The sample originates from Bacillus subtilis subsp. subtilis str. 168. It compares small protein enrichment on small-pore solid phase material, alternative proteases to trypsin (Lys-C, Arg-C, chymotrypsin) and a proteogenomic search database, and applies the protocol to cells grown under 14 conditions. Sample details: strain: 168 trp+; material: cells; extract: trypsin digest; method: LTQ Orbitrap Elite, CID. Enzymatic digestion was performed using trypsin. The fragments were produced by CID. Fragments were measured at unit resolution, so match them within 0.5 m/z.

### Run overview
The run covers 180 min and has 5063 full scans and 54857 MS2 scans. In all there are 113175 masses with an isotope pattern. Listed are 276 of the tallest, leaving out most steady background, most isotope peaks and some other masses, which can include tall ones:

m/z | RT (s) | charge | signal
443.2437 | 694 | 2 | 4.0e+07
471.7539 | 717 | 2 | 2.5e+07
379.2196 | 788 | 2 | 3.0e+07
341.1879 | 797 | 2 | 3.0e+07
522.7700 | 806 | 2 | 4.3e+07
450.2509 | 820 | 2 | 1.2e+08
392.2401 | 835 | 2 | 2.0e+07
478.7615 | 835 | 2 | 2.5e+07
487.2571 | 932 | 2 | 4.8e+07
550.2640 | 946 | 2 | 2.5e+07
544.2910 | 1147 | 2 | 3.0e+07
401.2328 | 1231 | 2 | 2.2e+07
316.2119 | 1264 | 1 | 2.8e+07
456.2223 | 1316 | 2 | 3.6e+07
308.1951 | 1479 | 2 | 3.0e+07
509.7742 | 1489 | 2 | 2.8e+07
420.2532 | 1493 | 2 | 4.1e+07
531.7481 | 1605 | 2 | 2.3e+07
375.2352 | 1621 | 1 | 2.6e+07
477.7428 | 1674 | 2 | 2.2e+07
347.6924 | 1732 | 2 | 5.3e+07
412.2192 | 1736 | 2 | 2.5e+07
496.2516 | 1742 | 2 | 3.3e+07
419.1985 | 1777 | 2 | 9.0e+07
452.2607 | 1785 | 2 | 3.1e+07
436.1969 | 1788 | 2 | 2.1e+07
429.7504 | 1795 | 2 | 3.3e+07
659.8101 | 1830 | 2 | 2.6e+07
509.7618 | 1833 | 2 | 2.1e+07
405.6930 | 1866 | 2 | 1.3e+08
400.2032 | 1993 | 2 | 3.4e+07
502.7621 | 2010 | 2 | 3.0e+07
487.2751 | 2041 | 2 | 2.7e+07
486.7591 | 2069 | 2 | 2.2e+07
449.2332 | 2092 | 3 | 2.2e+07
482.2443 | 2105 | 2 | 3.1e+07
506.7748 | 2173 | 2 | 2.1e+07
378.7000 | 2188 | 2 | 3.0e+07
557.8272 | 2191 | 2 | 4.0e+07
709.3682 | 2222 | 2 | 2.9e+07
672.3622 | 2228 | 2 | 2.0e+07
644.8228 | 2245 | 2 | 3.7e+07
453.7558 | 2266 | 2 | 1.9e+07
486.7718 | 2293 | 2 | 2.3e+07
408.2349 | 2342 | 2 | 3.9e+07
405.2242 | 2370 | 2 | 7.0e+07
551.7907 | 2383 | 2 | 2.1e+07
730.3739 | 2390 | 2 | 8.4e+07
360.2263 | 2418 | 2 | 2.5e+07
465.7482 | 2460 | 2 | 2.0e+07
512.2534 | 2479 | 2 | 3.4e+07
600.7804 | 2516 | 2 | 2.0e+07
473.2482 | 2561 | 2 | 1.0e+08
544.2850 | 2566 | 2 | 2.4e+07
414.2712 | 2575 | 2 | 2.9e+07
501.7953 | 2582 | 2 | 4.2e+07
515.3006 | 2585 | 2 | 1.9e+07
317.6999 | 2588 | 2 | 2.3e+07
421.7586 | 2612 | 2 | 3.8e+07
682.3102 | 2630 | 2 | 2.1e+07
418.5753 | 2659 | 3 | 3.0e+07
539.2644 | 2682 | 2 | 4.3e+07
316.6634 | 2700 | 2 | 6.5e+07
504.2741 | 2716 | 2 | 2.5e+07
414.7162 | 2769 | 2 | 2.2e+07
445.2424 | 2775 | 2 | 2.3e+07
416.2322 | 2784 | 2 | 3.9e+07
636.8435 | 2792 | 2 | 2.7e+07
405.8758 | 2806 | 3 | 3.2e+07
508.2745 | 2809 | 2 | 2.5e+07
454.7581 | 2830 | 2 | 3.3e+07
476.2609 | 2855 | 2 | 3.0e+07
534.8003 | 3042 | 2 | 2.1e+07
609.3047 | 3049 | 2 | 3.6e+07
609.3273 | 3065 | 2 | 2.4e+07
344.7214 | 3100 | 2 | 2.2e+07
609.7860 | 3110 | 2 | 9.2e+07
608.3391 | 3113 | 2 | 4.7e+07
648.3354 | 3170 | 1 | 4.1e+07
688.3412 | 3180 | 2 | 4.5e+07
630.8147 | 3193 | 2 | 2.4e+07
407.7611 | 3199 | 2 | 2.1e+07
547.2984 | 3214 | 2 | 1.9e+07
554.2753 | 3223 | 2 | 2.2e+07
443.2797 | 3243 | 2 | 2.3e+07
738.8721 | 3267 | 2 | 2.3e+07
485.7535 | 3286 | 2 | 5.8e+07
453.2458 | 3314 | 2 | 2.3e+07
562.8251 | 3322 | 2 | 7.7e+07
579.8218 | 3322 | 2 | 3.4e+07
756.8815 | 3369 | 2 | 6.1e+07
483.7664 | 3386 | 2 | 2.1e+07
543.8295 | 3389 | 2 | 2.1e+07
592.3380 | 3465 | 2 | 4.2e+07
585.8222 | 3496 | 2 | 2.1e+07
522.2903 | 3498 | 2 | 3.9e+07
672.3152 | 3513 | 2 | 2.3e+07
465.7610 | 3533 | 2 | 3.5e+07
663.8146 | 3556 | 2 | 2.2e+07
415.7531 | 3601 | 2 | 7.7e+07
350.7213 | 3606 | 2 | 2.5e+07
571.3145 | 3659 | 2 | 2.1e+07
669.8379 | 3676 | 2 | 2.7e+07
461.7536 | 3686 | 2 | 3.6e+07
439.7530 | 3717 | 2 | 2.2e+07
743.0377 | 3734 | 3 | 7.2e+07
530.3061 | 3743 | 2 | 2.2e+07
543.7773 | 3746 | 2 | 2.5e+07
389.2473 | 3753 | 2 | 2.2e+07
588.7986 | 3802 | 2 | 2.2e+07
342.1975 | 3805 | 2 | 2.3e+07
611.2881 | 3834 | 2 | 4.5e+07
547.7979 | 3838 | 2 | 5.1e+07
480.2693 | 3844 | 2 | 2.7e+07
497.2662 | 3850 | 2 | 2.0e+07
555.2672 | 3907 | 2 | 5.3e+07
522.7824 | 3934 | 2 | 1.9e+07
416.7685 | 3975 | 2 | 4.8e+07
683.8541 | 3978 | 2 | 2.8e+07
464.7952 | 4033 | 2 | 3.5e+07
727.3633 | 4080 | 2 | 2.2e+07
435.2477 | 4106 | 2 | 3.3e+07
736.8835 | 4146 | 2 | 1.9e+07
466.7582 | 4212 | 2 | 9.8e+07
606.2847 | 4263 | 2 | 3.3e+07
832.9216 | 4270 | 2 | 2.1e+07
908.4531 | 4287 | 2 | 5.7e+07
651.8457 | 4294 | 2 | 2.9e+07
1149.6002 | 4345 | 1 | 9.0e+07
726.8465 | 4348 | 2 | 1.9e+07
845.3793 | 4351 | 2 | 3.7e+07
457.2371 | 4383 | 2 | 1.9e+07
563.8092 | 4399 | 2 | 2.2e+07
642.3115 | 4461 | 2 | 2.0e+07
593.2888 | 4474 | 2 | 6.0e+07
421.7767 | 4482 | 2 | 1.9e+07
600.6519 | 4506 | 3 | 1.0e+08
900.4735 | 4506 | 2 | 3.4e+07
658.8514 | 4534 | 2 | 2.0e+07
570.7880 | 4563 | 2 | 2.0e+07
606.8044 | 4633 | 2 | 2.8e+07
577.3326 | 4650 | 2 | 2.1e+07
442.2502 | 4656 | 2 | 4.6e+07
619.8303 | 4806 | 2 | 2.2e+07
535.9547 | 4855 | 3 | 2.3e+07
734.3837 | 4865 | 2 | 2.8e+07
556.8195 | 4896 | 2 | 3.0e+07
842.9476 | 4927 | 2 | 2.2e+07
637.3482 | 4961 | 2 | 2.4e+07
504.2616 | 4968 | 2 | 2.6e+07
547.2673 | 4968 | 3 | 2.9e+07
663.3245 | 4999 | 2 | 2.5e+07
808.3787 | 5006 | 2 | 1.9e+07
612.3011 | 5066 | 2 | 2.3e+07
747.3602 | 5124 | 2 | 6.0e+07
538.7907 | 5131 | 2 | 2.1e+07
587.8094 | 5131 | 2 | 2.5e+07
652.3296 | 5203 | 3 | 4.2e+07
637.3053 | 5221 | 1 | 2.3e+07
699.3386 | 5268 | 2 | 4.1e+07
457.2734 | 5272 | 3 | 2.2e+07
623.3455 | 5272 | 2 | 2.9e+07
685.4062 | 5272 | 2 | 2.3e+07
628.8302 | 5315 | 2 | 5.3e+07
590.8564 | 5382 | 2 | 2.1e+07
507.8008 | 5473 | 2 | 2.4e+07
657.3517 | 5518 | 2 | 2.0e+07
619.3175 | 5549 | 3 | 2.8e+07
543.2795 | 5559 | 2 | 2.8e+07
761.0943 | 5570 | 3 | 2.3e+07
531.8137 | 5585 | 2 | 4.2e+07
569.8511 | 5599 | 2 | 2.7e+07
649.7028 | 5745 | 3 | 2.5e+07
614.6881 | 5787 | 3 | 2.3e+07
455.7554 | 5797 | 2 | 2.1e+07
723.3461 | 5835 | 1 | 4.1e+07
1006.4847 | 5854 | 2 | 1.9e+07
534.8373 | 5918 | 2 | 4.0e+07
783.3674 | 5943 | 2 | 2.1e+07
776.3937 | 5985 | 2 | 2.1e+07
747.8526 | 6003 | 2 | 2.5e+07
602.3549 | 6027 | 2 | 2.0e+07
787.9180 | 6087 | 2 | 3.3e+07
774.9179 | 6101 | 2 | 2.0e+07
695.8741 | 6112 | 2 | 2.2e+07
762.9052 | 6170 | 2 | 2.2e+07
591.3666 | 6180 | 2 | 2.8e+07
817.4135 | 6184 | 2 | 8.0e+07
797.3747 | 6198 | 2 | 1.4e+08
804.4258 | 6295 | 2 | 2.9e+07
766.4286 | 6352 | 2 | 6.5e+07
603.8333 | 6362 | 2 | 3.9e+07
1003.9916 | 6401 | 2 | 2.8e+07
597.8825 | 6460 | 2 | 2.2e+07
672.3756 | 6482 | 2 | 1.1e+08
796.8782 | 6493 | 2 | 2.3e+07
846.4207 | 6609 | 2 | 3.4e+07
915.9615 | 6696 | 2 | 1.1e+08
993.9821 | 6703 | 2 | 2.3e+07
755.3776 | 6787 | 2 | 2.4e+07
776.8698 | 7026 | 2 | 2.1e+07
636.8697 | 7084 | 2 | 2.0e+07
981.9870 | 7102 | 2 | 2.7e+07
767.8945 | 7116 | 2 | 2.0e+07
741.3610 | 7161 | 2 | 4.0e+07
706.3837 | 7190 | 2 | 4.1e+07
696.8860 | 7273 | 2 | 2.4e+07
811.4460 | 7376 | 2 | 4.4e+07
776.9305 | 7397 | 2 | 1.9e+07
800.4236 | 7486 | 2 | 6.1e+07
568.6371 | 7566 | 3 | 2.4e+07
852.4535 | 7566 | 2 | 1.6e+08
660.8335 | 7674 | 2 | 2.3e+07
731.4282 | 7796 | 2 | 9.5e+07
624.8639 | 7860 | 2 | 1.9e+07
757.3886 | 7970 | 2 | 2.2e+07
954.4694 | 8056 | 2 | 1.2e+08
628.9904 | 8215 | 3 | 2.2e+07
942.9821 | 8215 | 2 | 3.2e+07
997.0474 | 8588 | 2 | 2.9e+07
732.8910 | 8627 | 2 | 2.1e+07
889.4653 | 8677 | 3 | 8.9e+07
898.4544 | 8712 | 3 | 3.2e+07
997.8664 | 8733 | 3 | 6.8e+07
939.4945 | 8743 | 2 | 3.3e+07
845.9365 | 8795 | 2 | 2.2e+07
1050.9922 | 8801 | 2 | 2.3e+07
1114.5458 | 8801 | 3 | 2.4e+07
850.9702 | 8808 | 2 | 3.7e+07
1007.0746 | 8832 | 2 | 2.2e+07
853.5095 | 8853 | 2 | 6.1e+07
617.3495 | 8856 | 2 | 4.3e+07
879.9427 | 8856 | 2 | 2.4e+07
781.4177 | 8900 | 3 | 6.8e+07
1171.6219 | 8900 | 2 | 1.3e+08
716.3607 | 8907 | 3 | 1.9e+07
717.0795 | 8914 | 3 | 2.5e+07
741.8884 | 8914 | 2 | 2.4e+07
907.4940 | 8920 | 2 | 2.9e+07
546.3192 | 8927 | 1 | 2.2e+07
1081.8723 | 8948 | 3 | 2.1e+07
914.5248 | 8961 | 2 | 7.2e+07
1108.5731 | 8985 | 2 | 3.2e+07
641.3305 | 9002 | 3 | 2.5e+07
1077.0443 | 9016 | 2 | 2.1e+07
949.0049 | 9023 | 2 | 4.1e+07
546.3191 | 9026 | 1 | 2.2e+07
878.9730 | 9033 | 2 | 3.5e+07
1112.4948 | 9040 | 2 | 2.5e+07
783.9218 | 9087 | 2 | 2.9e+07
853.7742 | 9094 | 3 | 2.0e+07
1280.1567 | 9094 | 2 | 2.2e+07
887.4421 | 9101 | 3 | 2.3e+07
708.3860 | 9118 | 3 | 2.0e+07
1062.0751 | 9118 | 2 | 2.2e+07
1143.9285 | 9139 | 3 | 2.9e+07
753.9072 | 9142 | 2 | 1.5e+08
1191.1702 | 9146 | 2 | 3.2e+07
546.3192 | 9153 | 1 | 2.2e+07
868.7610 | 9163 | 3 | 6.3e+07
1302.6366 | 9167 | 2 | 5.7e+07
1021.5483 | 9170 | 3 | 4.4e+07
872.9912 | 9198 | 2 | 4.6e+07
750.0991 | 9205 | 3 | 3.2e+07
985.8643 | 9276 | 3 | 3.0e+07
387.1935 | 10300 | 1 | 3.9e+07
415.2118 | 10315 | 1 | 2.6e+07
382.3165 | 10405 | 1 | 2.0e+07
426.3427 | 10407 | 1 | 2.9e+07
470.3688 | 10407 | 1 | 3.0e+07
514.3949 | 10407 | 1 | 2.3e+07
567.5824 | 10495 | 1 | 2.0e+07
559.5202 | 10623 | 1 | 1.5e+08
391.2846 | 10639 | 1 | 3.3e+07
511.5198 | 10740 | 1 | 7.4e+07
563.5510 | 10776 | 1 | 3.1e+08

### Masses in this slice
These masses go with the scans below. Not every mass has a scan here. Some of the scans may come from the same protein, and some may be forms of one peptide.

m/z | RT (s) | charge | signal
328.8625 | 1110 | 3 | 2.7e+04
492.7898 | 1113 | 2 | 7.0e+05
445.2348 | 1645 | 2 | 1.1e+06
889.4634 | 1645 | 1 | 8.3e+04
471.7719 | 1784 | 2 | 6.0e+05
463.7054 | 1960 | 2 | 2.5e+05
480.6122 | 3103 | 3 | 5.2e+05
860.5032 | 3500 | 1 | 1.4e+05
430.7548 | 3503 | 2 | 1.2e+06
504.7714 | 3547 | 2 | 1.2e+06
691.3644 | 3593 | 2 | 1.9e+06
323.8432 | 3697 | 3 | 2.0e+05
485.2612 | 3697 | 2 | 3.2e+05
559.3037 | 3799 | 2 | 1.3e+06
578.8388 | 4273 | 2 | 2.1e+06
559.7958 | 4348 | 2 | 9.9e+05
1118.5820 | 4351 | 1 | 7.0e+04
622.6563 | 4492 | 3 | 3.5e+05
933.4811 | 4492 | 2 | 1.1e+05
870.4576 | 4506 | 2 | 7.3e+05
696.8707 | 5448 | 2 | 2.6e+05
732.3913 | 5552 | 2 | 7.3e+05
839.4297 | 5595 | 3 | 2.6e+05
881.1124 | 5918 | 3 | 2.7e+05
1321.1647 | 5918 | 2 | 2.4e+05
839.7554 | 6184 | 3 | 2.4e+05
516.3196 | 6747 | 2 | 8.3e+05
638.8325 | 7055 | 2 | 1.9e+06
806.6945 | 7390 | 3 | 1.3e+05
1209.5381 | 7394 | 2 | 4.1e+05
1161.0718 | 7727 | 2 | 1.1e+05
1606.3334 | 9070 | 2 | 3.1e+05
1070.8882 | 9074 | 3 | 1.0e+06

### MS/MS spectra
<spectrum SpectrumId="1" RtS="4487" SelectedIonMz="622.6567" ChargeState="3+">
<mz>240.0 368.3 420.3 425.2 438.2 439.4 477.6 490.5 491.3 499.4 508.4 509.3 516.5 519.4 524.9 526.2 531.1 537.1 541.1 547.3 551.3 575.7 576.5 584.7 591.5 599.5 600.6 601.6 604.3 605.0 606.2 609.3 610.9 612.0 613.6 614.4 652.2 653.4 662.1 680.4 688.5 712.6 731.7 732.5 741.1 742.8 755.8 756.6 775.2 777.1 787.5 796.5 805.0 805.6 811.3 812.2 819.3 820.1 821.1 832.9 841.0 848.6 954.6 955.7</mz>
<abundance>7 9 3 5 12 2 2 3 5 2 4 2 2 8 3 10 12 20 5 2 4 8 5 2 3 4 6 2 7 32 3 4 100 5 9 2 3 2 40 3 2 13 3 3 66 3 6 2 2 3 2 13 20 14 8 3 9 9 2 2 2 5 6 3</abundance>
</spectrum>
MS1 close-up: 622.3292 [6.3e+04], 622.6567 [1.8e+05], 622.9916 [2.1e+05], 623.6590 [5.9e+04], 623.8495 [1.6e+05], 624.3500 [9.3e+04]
Fragment matches: 610.9: y12++ | 741.1: y15++ | 662.1: y13++ | 537.1: y16+++ | 805.0: y16++ | 712.6: y14++ | 438.2: y4+ | 531.1: y16-H2O+++ | 526.2: b5-H2O+ | 368.3: y7++ or b3-H2O+ | 519.4: y10++ | 551.3: y5+
Sequence: EQQGTTAIGMNIAIPHGK
Posterior probability: 99%
Could also be: none
From: PTS system mannose-specific EIIBCA component (manP, O31645)

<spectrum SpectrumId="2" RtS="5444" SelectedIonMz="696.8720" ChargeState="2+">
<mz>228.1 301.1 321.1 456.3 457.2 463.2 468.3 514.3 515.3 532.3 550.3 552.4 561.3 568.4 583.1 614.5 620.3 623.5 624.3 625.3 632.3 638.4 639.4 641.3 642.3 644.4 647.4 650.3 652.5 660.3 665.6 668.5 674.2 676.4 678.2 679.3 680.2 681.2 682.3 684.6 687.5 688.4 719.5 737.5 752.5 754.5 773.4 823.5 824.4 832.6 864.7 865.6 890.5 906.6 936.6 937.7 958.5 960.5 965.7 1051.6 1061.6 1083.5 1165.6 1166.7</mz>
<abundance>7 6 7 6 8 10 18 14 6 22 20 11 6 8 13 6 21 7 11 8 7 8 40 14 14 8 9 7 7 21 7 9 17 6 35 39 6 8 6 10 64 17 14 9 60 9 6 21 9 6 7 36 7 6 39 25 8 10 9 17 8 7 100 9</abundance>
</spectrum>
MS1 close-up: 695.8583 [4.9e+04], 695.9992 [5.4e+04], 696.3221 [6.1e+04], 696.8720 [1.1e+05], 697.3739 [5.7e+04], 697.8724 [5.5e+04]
Fragment matches: 1165.6: y10+ | 687.5: parent-H2O++ | 752.5: y6+ | 639.4: y5+ | 936.6: y8+ | 865.6: y7+ | 937.7: y8+ isotope | 823.5: b8-H2O+ | 1051.6: y9+ | 641.3: b6+ | 624.3: b6-NH3+ | 552.4: y4+ | 647.4: y11++ | 1166.7: y10+ isotope | 754.5: b7+ | 638.4: y11-H2O++ | 457.2: b4+ | 623.5: b6-H2O+ | 228.1: b2+ | 1083.5: b10+
Sequence: VQNDAILSELYK
Posterior probability: 99%
Could also be: none
From: Protein DltD (dltD, P39578)

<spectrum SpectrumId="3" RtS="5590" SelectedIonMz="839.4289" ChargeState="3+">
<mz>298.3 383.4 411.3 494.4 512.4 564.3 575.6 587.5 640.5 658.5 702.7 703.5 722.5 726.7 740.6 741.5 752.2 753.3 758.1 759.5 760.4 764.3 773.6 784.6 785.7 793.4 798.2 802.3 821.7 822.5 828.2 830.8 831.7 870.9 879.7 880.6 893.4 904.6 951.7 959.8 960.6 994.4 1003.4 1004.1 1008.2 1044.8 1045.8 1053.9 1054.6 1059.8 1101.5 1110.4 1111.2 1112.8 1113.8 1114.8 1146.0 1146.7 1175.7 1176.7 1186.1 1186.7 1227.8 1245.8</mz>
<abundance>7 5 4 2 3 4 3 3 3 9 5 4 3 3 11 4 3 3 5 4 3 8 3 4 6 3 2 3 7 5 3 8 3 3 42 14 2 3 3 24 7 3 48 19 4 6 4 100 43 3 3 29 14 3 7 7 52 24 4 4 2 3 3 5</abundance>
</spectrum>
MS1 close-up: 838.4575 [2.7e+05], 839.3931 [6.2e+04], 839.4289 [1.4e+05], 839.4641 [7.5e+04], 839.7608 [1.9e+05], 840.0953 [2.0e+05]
Fragment matches: 1053.9: y19++ | 1146.0: y21++ | 1003.4: y18++ | 879.7: y16++ | 1110.4: y20++ | 959.8: y17++ | 740.6: y20+++ | 830.8: y15++ | 298.3: b3+ | 411.3: b4+ | 759.5: b7+ | 512.4: b5+ | 494.4: b5-H2O+
Sequence: LLAITSC(cam)PNGIAHTYMAAENLQK
Posterior probability: 99%
Could also be: none
From: PTS system mannose-specific EIIBCA component (manP, O31645)

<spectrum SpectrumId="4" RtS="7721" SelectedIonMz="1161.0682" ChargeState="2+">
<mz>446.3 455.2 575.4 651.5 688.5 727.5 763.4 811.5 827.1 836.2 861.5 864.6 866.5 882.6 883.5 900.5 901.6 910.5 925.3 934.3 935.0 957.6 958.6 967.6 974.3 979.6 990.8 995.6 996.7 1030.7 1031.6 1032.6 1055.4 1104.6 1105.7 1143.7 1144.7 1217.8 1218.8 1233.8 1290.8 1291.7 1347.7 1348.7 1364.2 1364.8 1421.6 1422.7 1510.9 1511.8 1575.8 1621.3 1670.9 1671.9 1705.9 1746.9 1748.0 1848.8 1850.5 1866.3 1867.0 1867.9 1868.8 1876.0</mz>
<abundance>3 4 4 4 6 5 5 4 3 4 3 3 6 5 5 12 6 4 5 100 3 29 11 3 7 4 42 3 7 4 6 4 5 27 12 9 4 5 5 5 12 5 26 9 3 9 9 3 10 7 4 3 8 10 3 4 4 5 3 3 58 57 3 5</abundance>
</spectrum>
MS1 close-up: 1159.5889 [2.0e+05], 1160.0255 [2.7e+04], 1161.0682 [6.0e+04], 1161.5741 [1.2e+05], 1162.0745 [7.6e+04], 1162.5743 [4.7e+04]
Fragment matches: 934.3: y17++ | 1867.0: y17+ | 1867.9: y17+ isotope | 990.8: y18++ | 957.6: y9+ | 1104.6: y10+ | 1347.7: y13+ | 900.5: y8+ | 1105.7: y10+ isotope | 1290.8: y12+ | 958.6: y9+ isotope | 1671.9: y15+ isotope | 1510.9: y14+ | 1348.7: y13+ isotope | 1364.8: b12+ | 1421.6: b13+ | 1670.9: y15+ | 1511.8: y14+ isotope | 1031.6: b9+ | 688.5: y6+ | 901.6: y8+ isotope | 1876.0: b17+ | 1217.8: b11+ | 1233.8: y11+ | 883.5: y8-NH3+ | 882.6: y8-H2O+ | 1291.7: y12+ isotope | 455.2: b4+ | 1032.6: b9+ isotope | 651.5: b6+ | 836.2: y15++ | 1748.0: b16+ isotope | 811.5: b7+ | 575.4: y5+ | 1746.9: b16+ | 1422.7: b13+ isotope | 446.3: y4+
Sequence: IVEIPVC(cam)YGGEFGPDLEEVAK
Posterior probability: 99%
Could also be: none
From: 5-oxoprolinase subunit B (pxpB, P60495)

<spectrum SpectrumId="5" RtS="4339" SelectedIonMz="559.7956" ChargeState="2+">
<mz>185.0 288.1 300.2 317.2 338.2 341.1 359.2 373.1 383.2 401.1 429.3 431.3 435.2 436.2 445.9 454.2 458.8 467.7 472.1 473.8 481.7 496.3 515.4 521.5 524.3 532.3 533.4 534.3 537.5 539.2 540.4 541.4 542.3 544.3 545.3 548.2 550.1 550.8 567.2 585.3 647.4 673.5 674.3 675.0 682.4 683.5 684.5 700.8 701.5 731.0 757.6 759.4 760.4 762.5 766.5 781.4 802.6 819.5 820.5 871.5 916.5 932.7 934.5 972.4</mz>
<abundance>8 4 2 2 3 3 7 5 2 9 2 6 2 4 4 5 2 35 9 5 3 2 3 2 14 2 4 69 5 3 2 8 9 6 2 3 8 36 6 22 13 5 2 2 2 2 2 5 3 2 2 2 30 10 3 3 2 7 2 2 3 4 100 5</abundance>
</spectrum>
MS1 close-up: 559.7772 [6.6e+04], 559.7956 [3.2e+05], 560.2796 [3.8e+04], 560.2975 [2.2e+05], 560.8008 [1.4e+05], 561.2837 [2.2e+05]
Fragment matches: 934.5: y8+ | 534.3: y4+ | 550.8: parent-H2O++ | 467.7: y8++ | 585.3: b6+ | 524.3: y9++ | 647.4: y5+ | 762.5: y6+ | 401.1: y7-H2O++ | 472.1: b5+ | 185.0: b2+ | 819.5: y7+ | 567.2: b6-H2O+ | 454.2: b5-H2O+ | 338.2: y2+ | 781.4: b8+ | 820.5: y7+ isotope | 682.4: b7+
Sequence: ALN(deam)GDIPVYR
Posterior probability: 99%
Could also be: none
From: PTS system mannose-specific EIIBCA component (manP, O31645)

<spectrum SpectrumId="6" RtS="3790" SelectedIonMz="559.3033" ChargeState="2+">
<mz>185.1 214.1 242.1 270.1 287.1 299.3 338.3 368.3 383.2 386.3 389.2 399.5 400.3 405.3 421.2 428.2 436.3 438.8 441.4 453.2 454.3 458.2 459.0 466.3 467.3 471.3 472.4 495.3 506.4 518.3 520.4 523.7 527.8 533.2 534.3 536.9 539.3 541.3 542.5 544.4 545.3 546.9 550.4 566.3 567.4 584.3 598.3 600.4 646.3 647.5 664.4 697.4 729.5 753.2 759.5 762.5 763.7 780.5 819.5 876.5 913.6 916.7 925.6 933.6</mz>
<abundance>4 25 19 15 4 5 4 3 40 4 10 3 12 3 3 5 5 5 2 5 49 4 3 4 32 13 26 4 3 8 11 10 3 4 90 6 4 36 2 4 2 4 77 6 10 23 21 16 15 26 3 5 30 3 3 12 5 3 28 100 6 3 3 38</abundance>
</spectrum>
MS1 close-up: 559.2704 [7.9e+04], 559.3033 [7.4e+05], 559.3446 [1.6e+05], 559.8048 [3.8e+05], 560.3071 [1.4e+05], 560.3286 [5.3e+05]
Relative to scan 5, this peptide measures about 0.98 Da lighter. Recurring here: that scan's b2+, y4+, y5+, y6+, y7+ and y8++.
Fragment matches: 534.3: y4+ | 550.4: parent-H2O++ | 933.6: y8+ | 467.3: y8++ | 819.5: y7+ | 647.5: y5+ | 584.3: b6+ | 471.3: b5+ | 762.5: y6+ | 567.4: b6-NH3+ | 566.3: b6-H2O+ | 453.2: b5-H2O+ | 299.3: b3+ | 763.7: y6+ isotope | 185.1: b2+ | 664.4: b7-NH3+ | 925.6: b9-H2O+ | 780.5: b8+
Sequence: ALNGDIPVYR
Posterior probability: 99%
Could also be: none
From: PTS system mannose-specific EIIBCA component (manP, O31645)

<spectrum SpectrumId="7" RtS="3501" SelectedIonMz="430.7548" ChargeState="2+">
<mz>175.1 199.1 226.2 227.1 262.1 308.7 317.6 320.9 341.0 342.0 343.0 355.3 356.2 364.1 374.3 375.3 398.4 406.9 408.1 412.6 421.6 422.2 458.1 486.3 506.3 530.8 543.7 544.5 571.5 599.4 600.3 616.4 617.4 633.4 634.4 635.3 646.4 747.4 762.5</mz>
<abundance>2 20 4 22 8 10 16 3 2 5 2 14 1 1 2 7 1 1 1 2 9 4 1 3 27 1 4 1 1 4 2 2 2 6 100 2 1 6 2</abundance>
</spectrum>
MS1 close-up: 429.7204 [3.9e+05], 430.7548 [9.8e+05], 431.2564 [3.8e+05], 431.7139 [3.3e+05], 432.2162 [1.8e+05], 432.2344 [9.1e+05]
Fragment matches: 634.4: y5+ | 506.3: y4+ | 227.1: b2+ | 199.1: a2+ | 317.6: y5++ | 355.3: b3+ | 308.7: y5-H2O++ | 421.6: parent-H2O++ | 262.1: y2+ | 375.3: y3+ | 747.4: y6+ | 599.4: b5+ | 486.3: b4+ | 617.4: y5-NH3+ | 374.3: y6++ | 175.1: y1+ | 600.3: b5+ isotope | 635.3: y5+ isotope | 356.2: b3+ isotope
Sequence: ILQMLSR
Posterior probability: 99%
Could also be: none
From: PTS system mannose-specific EIIBCA component (manP, O31645)

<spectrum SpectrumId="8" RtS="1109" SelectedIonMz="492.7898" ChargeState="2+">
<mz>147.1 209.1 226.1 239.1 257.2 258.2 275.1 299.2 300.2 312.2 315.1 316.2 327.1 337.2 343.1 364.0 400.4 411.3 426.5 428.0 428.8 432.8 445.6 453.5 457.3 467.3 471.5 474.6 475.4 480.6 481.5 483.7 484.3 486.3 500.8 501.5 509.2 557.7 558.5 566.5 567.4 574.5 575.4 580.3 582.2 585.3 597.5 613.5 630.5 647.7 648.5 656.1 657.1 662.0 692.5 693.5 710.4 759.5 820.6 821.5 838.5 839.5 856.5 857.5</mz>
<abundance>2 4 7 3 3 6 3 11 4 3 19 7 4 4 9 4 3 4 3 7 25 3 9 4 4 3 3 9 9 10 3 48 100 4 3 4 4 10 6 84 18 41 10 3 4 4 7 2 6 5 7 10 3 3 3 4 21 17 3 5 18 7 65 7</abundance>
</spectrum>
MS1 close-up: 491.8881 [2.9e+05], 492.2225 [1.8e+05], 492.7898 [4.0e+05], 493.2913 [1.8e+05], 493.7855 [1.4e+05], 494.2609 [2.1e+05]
Fragment matches: 856.5: y7+ | 483.7: parent-H2O++ | 428.8: y7++ | 710.4: b6+ | 838.5: b7+ | 759.5: y6+ | 299.2: b5++ | 857.5: y7+ isotope | 597.5: b5+ | 226.1: b2+ | 258.2: y2-NH3+ | 630.5: y5+ | 821.5: b7-NH3+ | 501.5: y4+ | 209.1: b2-NH3+ | 693.5: b6-NH3+ | 337.2: b3-H2O+ | 820.6: b7-H2O+ | 467.3: b4-NH3+ | 257.2: y2-H2O+ | 275.1: y2+ | 580.3: b5-NH3+ | 692.5: b6-H2O+ | 147.1: y1+ | 613.5: y5-NH3+
Sequence: KPEELIQK
Posterior probability: 99%
Could also be: none
From: PTS system mannose-specific EIIBCA component (manP, O31645)

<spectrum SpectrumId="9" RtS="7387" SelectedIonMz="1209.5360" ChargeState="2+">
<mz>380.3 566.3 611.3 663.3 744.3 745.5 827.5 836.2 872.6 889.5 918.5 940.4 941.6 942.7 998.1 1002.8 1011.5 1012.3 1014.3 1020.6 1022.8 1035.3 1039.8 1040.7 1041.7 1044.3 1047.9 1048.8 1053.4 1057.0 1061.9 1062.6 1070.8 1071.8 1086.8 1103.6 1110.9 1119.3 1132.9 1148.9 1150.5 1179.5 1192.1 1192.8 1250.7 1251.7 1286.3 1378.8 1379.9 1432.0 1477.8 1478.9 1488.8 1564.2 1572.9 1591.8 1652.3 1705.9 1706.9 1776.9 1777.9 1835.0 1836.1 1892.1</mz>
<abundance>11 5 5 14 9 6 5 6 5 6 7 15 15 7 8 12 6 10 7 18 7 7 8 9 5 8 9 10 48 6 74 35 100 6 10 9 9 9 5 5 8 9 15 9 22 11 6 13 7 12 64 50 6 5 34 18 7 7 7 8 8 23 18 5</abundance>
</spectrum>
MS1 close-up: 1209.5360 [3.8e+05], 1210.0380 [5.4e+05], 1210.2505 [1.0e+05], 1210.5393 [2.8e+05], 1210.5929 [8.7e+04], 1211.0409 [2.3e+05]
Fragment matches: 1070.8: b18++ | 1477.8: b12+ | 1835.0: b15+ | 1250.7: b10+ | 1836.1: b15+ isotope | 1591.8: b13+ | 941.6: y8+ | 940.4: b8+ | 1378.8: b11+ | 380.3: y3+ | 1251.7: b10+ isotope | 1086.8: b9-NH3+ or y18-H2O++ | 1103.6: b9+ | 1040.7: y9+ | 1119.3: b19++ | 1777.9: y15+ isotope | 1150.5: y10-H2O+ | 1776.9: y15+ | 1706.9: b14+ isotope | 942.7: y8+ isotope | 1379.9: b11+ isotope | 1705.9: b14+ | 827.5: y7+ | 1892.1: b16+ | 1041.7: y9+ isotope
Sequence: LDEFHPSNYFQVNNEGFTPY
Posterior probability: 99%
Could also be: none
From: Protein DltD (dltD, P39578)

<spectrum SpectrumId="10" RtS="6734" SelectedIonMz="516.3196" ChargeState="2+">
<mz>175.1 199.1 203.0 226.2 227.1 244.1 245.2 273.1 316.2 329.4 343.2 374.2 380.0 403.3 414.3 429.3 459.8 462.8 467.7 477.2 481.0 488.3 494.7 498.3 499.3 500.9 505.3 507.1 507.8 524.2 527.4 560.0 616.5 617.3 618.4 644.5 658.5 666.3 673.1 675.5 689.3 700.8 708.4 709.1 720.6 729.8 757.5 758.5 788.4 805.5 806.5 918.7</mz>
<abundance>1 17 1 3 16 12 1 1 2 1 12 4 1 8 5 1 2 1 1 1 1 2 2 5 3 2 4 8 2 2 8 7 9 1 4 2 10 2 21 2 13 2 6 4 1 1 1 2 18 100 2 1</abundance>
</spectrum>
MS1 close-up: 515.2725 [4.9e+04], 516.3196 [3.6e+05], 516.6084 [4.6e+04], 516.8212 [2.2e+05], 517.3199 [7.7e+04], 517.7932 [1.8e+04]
Fragment matches: 805.5: y7+ | 788.4: b7+ | 199.1: a2+ | 227.1: b2+ | 689.3: b6+ | 343.2: y3+ | 244.1: y2+ | 658.5: y6+ | 403.3: y7++ | 527.4: y5+ | 414.3: y4+ | 374.2: b3+ | 505.3: b4+ | 618.4: b5+ | 226.2: y2-H2O+ | 806.5: y7+ isotope
Sequence: LIFMIAVPK
Posterior probability: 99%
Could also be: none
From: PTS system mannose-specific EIIBCA component (manP, O31645)

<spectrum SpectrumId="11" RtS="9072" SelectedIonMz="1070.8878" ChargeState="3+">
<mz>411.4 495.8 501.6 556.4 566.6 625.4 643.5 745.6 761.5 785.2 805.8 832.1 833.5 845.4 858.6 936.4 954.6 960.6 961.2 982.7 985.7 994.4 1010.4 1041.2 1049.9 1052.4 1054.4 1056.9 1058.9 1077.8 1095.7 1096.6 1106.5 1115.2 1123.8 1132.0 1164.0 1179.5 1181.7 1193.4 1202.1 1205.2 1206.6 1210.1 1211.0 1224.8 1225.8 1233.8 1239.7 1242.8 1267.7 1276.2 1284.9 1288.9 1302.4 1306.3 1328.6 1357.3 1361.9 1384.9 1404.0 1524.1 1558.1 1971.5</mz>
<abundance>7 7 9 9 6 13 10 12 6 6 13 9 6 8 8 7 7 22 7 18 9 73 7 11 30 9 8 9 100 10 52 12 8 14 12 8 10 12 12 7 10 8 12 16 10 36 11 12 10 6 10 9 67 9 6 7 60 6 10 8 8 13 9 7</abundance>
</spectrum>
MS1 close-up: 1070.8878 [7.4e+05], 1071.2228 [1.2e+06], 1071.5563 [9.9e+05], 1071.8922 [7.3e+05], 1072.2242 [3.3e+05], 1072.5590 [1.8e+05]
Fragment matches: 1058.9: y19++ | 994.4: y18++ | 1284.9: y23++ | 1328.6: y24++ | 1095.7: b10+ | 1224.8: b11+ | 1049.9: y19-H2O++ | 982.7: b9+ | 1115.2: y20++ | 625.4: b6-H2O+ | 1524.1: b28-H2O++ | 745.6: y6+ | 1233.8: b23++ | 1096.6: b10+ isotope | 1206.6: b11-H2O+ | 1225.8: b11+ isotope | 643.5: b6+ | 1077.8: b10-H2O+ | 832.1: y15++ | 556.4: b5+ | 501.6: y4+ | 1288.9: y11+ | 1106.5: y20-H2O++ or y20-NH3++ | 1384.9: y25++ | 1054.4: b20-H2O++ | 858.6: y7+
Sequence: LTDIISPELIEPNLSGETSDDIIDELIQK
Posterior probability: 90%
Could also be: none
From: PTS system mannose-specific EIIBCA component (manP, O31645)

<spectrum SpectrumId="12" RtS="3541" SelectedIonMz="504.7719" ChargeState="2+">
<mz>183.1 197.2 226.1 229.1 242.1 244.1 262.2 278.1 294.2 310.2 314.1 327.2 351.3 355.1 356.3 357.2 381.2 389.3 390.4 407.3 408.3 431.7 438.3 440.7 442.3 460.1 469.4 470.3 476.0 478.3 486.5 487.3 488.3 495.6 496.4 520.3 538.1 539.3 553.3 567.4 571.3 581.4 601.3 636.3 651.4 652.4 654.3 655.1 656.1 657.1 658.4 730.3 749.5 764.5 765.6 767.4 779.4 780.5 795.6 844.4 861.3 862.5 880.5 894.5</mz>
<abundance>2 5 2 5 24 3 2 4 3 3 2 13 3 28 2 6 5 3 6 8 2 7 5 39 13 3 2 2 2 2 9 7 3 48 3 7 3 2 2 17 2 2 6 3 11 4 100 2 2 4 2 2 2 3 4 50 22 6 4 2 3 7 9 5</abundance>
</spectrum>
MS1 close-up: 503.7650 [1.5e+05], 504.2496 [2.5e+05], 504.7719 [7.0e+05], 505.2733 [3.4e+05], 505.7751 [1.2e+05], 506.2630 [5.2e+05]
Fragment matches: 654.3: y6+ | 767.4: y7+ | 495.6: parent-H2O++ | 440.7: y8++ | 355.1: b4+ | 242.1: b3+ | 567.4: y5+ | 442.3: b5+ | 327.2: a4+ | 880.5: y8+ | 438.3: y4+ | 294.2: y2+ | 351.3: y3+ | 636.3: y6-H2O+ | 571.3: b6+ | 658.4: b7+ | 844.4: b9-H2O+ | 356.3: b4+ isotope | 553.3: b6-H2O+ | 655.1: y6+ isotope
Sequence: GALLSESGFK
Posterior probability: 99%
Could also be: none
From: PTS system mannose-specific EIIBCA component (manP, O31645)

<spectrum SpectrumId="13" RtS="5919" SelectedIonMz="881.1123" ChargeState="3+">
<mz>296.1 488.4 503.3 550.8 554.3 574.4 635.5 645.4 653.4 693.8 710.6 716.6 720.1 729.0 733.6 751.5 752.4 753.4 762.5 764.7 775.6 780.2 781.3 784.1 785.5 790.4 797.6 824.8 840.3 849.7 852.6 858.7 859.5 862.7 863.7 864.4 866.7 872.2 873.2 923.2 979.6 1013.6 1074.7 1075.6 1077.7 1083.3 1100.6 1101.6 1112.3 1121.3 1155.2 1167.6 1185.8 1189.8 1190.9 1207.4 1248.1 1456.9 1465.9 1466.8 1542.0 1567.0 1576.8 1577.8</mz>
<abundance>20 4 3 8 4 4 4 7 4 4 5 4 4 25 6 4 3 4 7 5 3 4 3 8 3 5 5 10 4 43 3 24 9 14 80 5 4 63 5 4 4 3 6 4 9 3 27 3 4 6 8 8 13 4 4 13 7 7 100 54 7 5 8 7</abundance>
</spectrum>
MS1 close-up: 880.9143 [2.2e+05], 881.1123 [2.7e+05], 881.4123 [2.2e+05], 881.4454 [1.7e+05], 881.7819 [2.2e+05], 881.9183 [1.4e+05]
Fragment matches: 863.7: b18++ | 1100.6: y11+ | 729.0: y15++ | 1207.4: y25++ | 1185.8: b12+ | 1077.7: y22++ | 550.8: y11++ | 1542.0: b16+ | 645.4: y6+ | 1456.9: y15+ | 762.5: b16-H2O++ | 1121.3: y23++ | 764.7: y16++ | 797.6: b8+ | 716.6: y7+ | 923.2: y19++ | 488.4: b5+ | 574.4: y5+ | 979.6: y20++ | 720.1: y15-H2O++ | 1112.3: y23-H2O++ | 503.3: y4+ | 1013.6: b10+ | 1101.6: y11+ isotope
Sequence: DITASPVLSETAPTSAPSEAAAANEIK
Posterior probability: 99%
Could also be: none
From: PTS system mannose-specific EIIBCA component (manP, O31645)

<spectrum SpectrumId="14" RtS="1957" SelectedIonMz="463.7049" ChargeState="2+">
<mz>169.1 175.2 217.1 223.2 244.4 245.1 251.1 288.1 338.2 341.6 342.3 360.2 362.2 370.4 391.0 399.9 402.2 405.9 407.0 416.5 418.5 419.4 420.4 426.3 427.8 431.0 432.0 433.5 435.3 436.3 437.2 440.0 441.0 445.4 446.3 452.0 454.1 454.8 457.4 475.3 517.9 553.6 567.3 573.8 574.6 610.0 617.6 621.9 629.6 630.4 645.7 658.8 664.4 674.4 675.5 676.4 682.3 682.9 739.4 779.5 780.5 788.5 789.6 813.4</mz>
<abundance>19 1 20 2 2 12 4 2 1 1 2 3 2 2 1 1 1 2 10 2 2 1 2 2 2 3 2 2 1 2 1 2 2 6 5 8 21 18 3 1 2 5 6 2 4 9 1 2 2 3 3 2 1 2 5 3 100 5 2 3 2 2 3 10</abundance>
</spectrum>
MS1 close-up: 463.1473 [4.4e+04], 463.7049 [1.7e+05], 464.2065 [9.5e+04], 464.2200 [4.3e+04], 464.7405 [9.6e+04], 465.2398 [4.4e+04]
Fragment matches: 682.3: y5+ | 217.1: a2+ | 454.8: parent-H2O++ | 245.1: b2+ | 813.4: y6+ | 407.0: y6++ | 567.3: y4+ | 360.2: b3+
Sequence: LMDDNYR
Posterior probability: 99%
Could also be: none
From: PTS system mannose-specific EIIBCA component (manP, O31645)

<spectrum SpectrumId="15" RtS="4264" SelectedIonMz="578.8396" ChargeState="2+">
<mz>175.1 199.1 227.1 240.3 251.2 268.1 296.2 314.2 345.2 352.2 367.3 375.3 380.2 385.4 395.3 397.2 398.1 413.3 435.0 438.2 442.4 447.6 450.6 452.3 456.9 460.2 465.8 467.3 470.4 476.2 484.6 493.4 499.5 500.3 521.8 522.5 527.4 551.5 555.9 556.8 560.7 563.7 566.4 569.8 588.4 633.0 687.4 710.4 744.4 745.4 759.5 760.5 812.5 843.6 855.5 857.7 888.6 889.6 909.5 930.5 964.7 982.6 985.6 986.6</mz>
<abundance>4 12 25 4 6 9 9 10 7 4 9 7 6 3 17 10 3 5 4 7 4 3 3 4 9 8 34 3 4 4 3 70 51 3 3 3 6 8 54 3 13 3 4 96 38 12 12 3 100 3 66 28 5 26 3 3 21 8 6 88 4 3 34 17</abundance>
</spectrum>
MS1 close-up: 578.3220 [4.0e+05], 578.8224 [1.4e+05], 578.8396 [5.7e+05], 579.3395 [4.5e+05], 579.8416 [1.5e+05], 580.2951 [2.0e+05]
Fragment matches: 744.4: y7+ | 569.8: parent-H2O++ | 930.5: y9+ | 588.4: y5+ | 465.8: y9++ | 843.6: y8+ | 227.1: b2+ | 395.3: b4-H2O+ | 199.1: a2+ | 687.4: y6+ | 314.2: b3+ | 456.9: y9-H2O++ | 296.2: b3-H2O+ | 551.5: b6-H2O+ | 460.2: y4+ | 345.2: y3+ | 812.5: b8+ | 413.3: b4+ | 470.4: b5+ | 175.1: y1+ | 452.3: b5-H2O+ | 964.7: b10-H2O+ | 385.4: a4+ | 522.5: y10++ | 745.4: y7+ isotope | 982.6: b10+
Sequence: LLSVGVQDGIR
Posterior probability: 99%
Could also be: none
From: PTS system mannose-specific EIIBCA component (manP, O31645)

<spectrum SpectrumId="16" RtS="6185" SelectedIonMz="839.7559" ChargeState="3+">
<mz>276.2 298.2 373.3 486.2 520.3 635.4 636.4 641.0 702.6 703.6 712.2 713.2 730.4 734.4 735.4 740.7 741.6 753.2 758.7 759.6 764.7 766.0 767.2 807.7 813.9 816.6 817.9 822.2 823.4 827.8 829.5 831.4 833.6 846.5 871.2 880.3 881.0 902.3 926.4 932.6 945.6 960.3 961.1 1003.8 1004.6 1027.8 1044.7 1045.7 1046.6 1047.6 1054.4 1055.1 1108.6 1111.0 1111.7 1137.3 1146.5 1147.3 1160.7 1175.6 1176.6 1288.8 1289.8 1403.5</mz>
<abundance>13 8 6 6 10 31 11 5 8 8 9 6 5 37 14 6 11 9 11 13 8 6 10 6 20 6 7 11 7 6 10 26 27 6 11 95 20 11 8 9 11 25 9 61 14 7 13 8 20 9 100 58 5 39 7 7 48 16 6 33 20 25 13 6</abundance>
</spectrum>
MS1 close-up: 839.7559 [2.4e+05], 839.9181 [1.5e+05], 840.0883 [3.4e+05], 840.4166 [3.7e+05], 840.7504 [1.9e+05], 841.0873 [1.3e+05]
Relative to scan 3, this peptide measures about 0.98 Da heavier. The peaks in common include that scan's b3+, b7+ and y18++.
Fragment matches: 1054.4: y19++ | 880.3: y16++ | 1003.8: y18++ | 1146.5: y21++ | 1111.0: y20++ | 831.4: y15++ | 960.3: y17++ | 759.6: b7+ | 298.2: b3+ | 807.7: b15++
Sequence: LLAITSC(cam)PN(deam)GIAHTYMAAENLQK
Posterior probability: 55%
Could also be: LLAITSC(cam)PNGIAHTYMAAEN(deam)LQK 20%; LLAITSC(cam)PNGIAHTYMAAENLQ(deam)K 15%
From: PTS system mannose-specific EIIBCA component (manP, O31645)

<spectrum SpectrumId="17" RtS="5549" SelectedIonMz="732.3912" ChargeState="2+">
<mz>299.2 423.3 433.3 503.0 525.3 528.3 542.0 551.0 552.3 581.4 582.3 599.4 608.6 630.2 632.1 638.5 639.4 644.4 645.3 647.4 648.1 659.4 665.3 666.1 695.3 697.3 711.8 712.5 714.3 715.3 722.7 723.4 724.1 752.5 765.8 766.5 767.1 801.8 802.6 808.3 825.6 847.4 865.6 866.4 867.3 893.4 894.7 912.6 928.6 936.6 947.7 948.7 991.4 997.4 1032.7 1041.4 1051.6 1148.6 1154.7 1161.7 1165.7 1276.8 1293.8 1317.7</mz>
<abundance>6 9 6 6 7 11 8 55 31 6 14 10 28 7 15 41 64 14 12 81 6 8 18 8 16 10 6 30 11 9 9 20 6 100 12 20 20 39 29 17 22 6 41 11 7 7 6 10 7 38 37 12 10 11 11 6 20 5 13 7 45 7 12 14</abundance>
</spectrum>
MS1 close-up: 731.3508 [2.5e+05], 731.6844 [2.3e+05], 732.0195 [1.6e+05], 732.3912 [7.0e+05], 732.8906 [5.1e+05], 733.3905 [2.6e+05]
Relative to scan 2, the neutral mass is about 71.04 Da heavier. The peaks in common include scan 2's y4+, y5+, y6+, y7+, y8+, y9+, y10+ and y11++. Shifted by that mass: scan 2's b2+ to 299.2 (b3+ here), b4+ to 528.3 (b5+ here), b6+ to 712.5 (b7+ here), b7+ to 825.6 (b8+ here), b10+ to 1154.7 (b11+ here).
Fragment matches: 752.5: y6+ | 647.4: y11++ | 639.4: y5+ | 1165.7: y10+ | 865.6: y7+ | 638.5: y11-H2O++ | 936.6: y8+ | 552.3: y4+ | 712.5: b7+ | 825.6: b8+ | 1051.6: y9+ | 723.4: parent-H2O++ | 695.3: b7-NH3+ | 582.3: b6-NH3+ | 1317.7: b12+ | 1154.7: b11+ | 1293.8: y11+ | 528.3: b5+ | 912.6: b9+ | 599.4: b6+ | 423.3: y3+ | 1276.8: y11-NH3+ | 433.3: y7++ | 894.7: b9-H2O+ | 847.4: y7-H2O+ | 299.2: b3+ | 581.4: b6-H2O+ | 1148.6: y10-NH3+
Sequence: AVQNDAILSELYK
Posterior probability: 99%
Could also be: none
From: Protein DltD (dltD, P39578)

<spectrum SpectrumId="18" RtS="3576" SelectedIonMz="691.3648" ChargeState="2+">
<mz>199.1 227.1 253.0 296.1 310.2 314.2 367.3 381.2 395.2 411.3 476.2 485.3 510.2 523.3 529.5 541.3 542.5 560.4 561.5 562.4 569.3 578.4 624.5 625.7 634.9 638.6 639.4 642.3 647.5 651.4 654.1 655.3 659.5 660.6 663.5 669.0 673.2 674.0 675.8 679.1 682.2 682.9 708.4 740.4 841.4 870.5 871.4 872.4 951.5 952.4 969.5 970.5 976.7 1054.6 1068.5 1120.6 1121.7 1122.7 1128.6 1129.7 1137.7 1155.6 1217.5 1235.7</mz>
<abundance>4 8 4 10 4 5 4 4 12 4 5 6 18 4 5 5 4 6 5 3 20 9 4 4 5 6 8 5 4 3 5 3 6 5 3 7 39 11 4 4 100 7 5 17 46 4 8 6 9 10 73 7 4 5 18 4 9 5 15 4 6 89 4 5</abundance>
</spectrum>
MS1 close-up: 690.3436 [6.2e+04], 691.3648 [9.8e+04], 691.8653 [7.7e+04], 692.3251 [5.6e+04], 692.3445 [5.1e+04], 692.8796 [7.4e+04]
Fragment matches: 682.2: parent-H2O++ | 1155.6: y10+ | 969.5: y8+ | 841.4: y7+ | 569.3: y10-H2O++ | 1068.5: y9+ | 510.2: y4+ | 740.4: y6+ | 395.2: b4-H2O+ | 952.4: y8-NH3+ | 296.1: b3-H2O+ | 951.5: y8-H2O+ | 578.4: y10++ | 227.1: b2+ | 639.4: y5+ | 970.5: y8+ isotope | 485.3: y8++ | 634.9: y11++ | 1235.7: b11+ | 314.2: b3+ | 1054.6: b10-H2O+ | 541.3: b5+ | 642.3: b6+ | 523.3: b5-H2O+ | 310.2: y2+ | 1217.5: b11-H2O+ | 199.1: a2+ | 381.2: y3+
Sequence: LLSVQTTEEAYK
Posterior probability: 99%
Could also be: none
From: PTS system mannose-specific EIIBCA component (manP, O31645)

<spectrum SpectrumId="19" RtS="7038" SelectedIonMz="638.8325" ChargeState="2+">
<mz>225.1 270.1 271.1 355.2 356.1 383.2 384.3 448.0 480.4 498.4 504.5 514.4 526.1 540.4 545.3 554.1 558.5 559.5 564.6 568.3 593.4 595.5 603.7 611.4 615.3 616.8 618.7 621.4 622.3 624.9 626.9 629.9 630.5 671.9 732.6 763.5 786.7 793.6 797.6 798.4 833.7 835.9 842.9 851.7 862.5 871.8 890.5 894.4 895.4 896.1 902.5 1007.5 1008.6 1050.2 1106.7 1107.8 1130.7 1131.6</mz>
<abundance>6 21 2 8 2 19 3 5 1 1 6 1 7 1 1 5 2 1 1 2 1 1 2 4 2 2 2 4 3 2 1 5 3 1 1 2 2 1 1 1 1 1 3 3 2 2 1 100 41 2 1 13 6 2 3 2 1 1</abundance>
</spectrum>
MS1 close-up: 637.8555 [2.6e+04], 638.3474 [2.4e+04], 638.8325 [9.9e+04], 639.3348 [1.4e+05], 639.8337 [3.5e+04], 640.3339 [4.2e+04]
Fragment matches: 894.4: y7+ | 895.4: y7+ isotope | 270.1: b3+ | 383.2: b4+ | 1007.5: y8+ | 355.2: a4+ | 504.5: y8++ | 1008.6: y8+ isotope | 629.9: parent-H2O++ | 554.1: y9++ | 448.0: y7++ | 384.3: b4+ isotope | 1106.7: y9+ | 1107.8: y9+ isotope
Sequence: GLVIPDDSFWK
Posterior probability: 99%
Could also be: none
From: PTS system mannose-specific EIIBCA component (manP, O31645)

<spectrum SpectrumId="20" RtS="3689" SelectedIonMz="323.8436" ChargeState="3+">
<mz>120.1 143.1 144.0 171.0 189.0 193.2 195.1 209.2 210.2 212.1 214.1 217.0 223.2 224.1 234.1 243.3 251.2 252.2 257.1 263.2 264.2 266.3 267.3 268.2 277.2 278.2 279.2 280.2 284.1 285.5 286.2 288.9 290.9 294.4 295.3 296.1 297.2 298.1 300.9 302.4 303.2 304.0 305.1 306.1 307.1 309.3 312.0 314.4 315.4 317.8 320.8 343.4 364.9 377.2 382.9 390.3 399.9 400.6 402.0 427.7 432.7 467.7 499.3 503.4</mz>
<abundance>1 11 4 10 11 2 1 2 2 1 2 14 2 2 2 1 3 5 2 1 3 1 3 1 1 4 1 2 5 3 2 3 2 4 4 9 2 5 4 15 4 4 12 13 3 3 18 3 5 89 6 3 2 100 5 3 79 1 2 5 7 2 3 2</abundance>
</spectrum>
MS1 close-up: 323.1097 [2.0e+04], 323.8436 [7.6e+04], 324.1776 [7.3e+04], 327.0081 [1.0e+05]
Fragment matches: 377.2: y6++ | 317.8: parent-H2O+++ | 217.0: b2+ | 189.0: a2+ | 390.3: y3+ | 503.4: y4+
Sequence: DTIHIGWK
Posterior probability: 90%
Could also be: none
From: Protein DltD (dltD, P39578)

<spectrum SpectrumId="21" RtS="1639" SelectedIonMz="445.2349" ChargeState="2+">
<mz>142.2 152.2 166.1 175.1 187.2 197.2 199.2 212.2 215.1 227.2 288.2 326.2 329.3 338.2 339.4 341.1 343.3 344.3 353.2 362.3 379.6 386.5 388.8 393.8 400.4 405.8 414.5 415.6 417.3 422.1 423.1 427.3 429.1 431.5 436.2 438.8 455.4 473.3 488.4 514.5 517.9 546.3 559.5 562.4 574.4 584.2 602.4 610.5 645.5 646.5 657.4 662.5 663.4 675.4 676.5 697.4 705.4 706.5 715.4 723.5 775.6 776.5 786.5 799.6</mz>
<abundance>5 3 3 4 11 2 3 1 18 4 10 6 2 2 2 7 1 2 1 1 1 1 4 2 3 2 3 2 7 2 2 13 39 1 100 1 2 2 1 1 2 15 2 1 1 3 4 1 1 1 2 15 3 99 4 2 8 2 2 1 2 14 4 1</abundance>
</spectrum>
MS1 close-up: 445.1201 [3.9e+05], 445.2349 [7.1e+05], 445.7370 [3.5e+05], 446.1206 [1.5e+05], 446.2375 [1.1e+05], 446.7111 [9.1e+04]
Fragment matches: 436.2: parent-H2O++ | 675.4: y5+ | 215.1: b2+ | 546.3: y4+ | 776.5: y6+ | 187.2: a2+ | 288.2: y2+ | 417.3: y3+ | 326.2: b3-H2O+ | 175.1: y1+ | 388.8: y6++ | 602.4: b5+ | 676.5: y5+ isotope | 584.2: b5-H2O+ | 338.2: y5++ | 473.3: b4+ | 197.2: b2-H2O+ | 657.4: y5-H2O+ | 455.4: b4-H2O+
Sequence: LTEEEIR
Posterior probability: 98%
Could also be: none
From: PTS system mannose-specific EIIBCA component (manP, O31645)

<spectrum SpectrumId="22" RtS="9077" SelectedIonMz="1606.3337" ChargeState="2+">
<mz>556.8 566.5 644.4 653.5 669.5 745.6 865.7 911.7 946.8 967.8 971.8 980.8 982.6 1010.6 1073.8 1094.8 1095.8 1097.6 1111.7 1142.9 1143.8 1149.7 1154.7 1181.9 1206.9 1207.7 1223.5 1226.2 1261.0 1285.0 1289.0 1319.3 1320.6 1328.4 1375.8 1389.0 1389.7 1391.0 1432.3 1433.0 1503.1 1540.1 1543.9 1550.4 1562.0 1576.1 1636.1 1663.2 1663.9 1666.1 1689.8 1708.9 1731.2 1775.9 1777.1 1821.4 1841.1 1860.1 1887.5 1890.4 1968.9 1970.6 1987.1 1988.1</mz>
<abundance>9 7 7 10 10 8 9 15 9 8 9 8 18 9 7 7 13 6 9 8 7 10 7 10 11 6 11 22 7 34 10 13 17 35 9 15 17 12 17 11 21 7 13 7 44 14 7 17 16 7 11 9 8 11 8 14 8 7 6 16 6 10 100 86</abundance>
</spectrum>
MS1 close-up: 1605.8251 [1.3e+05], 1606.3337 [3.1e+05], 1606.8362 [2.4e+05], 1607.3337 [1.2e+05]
Fragment matches: 1987.1: y18+ | 1988.1: y18+ isotope | 1328.4: y24++ | 1285.0: y23++ | 982.6: b9+ | 1663.2: y15+ | 1389.7: y12+ | 1890.4: y17+ | 1576.1: y14+ | 1095.8: b10+ | 1206.9: b11-H2O+ | 1775.9: y16+ | 1289.0: y11+ | 971.8: y8+ | 745.6: y6+ | 1636.1: b15+ | 1207.7: b11-H2O+ isotope
Sequence: LTDIISPELIEPNLSGETSDDIIDELIQK as its M+1 isotope
Posterior probability: 90%
Could also be: none
From: PTS system mannose-specific EIIBCA component (manP, O31645)

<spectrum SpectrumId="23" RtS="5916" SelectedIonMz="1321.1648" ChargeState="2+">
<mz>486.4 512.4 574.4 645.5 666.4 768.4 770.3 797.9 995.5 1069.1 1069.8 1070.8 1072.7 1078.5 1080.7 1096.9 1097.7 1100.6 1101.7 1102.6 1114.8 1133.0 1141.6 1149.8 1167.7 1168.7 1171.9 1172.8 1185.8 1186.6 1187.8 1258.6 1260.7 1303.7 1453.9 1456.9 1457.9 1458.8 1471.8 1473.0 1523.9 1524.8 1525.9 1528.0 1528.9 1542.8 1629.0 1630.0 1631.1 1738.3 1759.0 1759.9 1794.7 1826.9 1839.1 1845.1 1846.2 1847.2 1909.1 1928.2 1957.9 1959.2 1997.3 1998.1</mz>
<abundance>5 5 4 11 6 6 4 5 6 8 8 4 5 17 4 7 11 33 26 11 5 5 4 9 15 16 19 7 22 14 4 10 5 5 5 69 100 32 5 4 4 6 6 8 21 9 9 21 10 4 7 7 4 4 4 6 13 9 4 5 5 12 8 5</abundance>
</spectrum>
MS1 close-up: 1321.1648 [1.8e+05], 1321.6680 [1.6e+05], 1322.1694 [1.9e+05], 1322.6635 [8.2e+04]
Same neutral mass as scan 13, in a different charge state and at about the same time. Shared peaks include that scan's b12+, y5+, y6+, y11+ and y15+.
Fragment matches: 1456.9: y15+ | 1100.6: y11+ | 1101.7: y11+ isotope | 1185.8: b12+ | 1171.9: y12+ | 1168.7: b12-NH3+ | 1167.7: b12-H2O+ | 1186.6: b12+ isotope | 1097.7: b11-NH3+ | 645.5: y6+ | 1258.6: y13+ | 1629.0: y17+ | 1528.0: y16+ | 1997.3: b21+ | 1096.9: b11-H2O+ | 1172.8: y12+ isotope | 1845.1: y19+ | 666.4: b7-H2O+ | 995.5: b10-H2O+ | 486.4: y4-NH3+ | 1998.1: b21+ isotope | 1114.8: b11+ | 1453.9: b15-NH3+ | 1523.9: b16-H2O+ | 574.4: y5+
Sequence: DITASPVLSETAPTSAPSEAAAANEIK
Posterior probability: 90%
Could also be: none
From: PTS system mannose-specific EIIBCA component (manP, O31645)

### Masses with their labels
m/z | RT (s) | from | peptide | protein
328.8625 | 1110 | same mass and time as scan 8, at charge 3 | KPEELIQK | manP
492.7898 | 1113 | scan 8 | KPEELIQK | manP
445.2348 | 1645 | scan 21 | LTEEEIR | manP
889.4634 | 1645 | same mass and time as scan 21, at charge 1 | LTEEEIR | manP
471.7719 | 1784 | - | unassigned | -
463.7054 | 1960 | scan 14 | LMDDNYR | manP
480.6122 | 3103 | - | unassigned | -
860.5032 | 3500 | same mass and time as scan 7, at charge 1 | ILQMLSR | manP
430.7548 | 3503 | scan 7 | ILQMLSR | manP
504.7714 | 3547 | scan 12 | GALLSESGFK | manP
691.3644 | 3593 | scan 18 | LLSVQTTEEAYK | manP
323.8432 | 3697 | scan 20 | DTIHIGWK | dltD
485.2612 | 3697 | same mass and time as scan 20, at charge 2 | DTIHIGWK | dltD
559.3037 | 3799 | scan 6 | ALNGDIPVYR | manP
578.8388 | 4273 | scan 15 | LLSVGVQDGIR | manP
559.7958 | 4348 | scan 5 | ALN(deam)GDIPVYR | manP
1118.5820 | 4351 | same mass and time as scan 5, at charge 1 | ALN(deam)GDIPVYR | manP
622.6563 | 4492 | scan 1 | EQQGTTAIGMNIAIPHGK | manP
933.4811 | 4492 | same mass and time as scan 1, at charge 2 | EQQGTTAIGMNIAIPHGK | manP
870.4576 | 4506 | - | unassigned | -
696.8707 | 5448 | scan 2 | VQNDAILSELYK | dltD
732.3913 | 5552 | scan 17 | AVQNDAILSELYK | dltD
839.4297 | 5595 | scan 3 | LLAITSC(cam)PNGIAHTYMAAENLQK | manP
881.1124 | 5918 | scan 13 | DITASPVLSETAPTSAPSEAAAANEIK | manP
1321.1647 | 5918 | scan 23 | DITASPVLSETAPTSAPSEAAAANEIK | manP
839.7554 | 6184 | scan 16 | LLAITSC(cam)PN(deam)GIAHTYMAAENLQK (site uncertain) | manP
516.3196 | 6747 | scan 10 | LIFMIAVPK | manP
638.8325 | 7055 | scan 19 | GLVIPDDSFWK | manP
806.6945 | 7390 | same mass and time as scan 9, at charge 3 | LDEFHPSNYFQVNNEGFTPY | dltD
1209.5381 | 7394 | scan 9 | LDEFHPSNYFQVNNEGFTPY | dltD
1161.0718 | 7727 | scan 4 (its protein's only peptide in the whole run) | IVEIPVC(cam)YGGEFGPDLEEVAK | pxpB (rests on one peptide)
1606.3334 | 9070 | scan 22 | LTDIISPELIEPNLSGETSDDIIDELIQK as its M+1 isotope | manP
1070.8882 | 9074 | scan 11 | LTDIISPELIEPNLSGETSDDIIDELIQK | manP

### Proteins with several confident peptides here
- Scans 1, 3, 5, 6, 7, 8, 10, 11, 12, 13, 14, 15, 16, 18, 19, 21, 22 and 23: 14 peptides of PTS system mannose-specific EIIBCA component (manP, O31645). These scans cover residues 3-25, 48-54, 77-105, 159-169, 460-486, 502-530, 535-544, 551-568, 598-606, 616-622, 624-630 and 633-644 of its 650 residues.
- Scans 2, 9, 17 and 20: 4 peptides of Protein DltD (dltD, P39578). These scans cover residues 75-94, 176-188 and 364-371 of its 392 residues.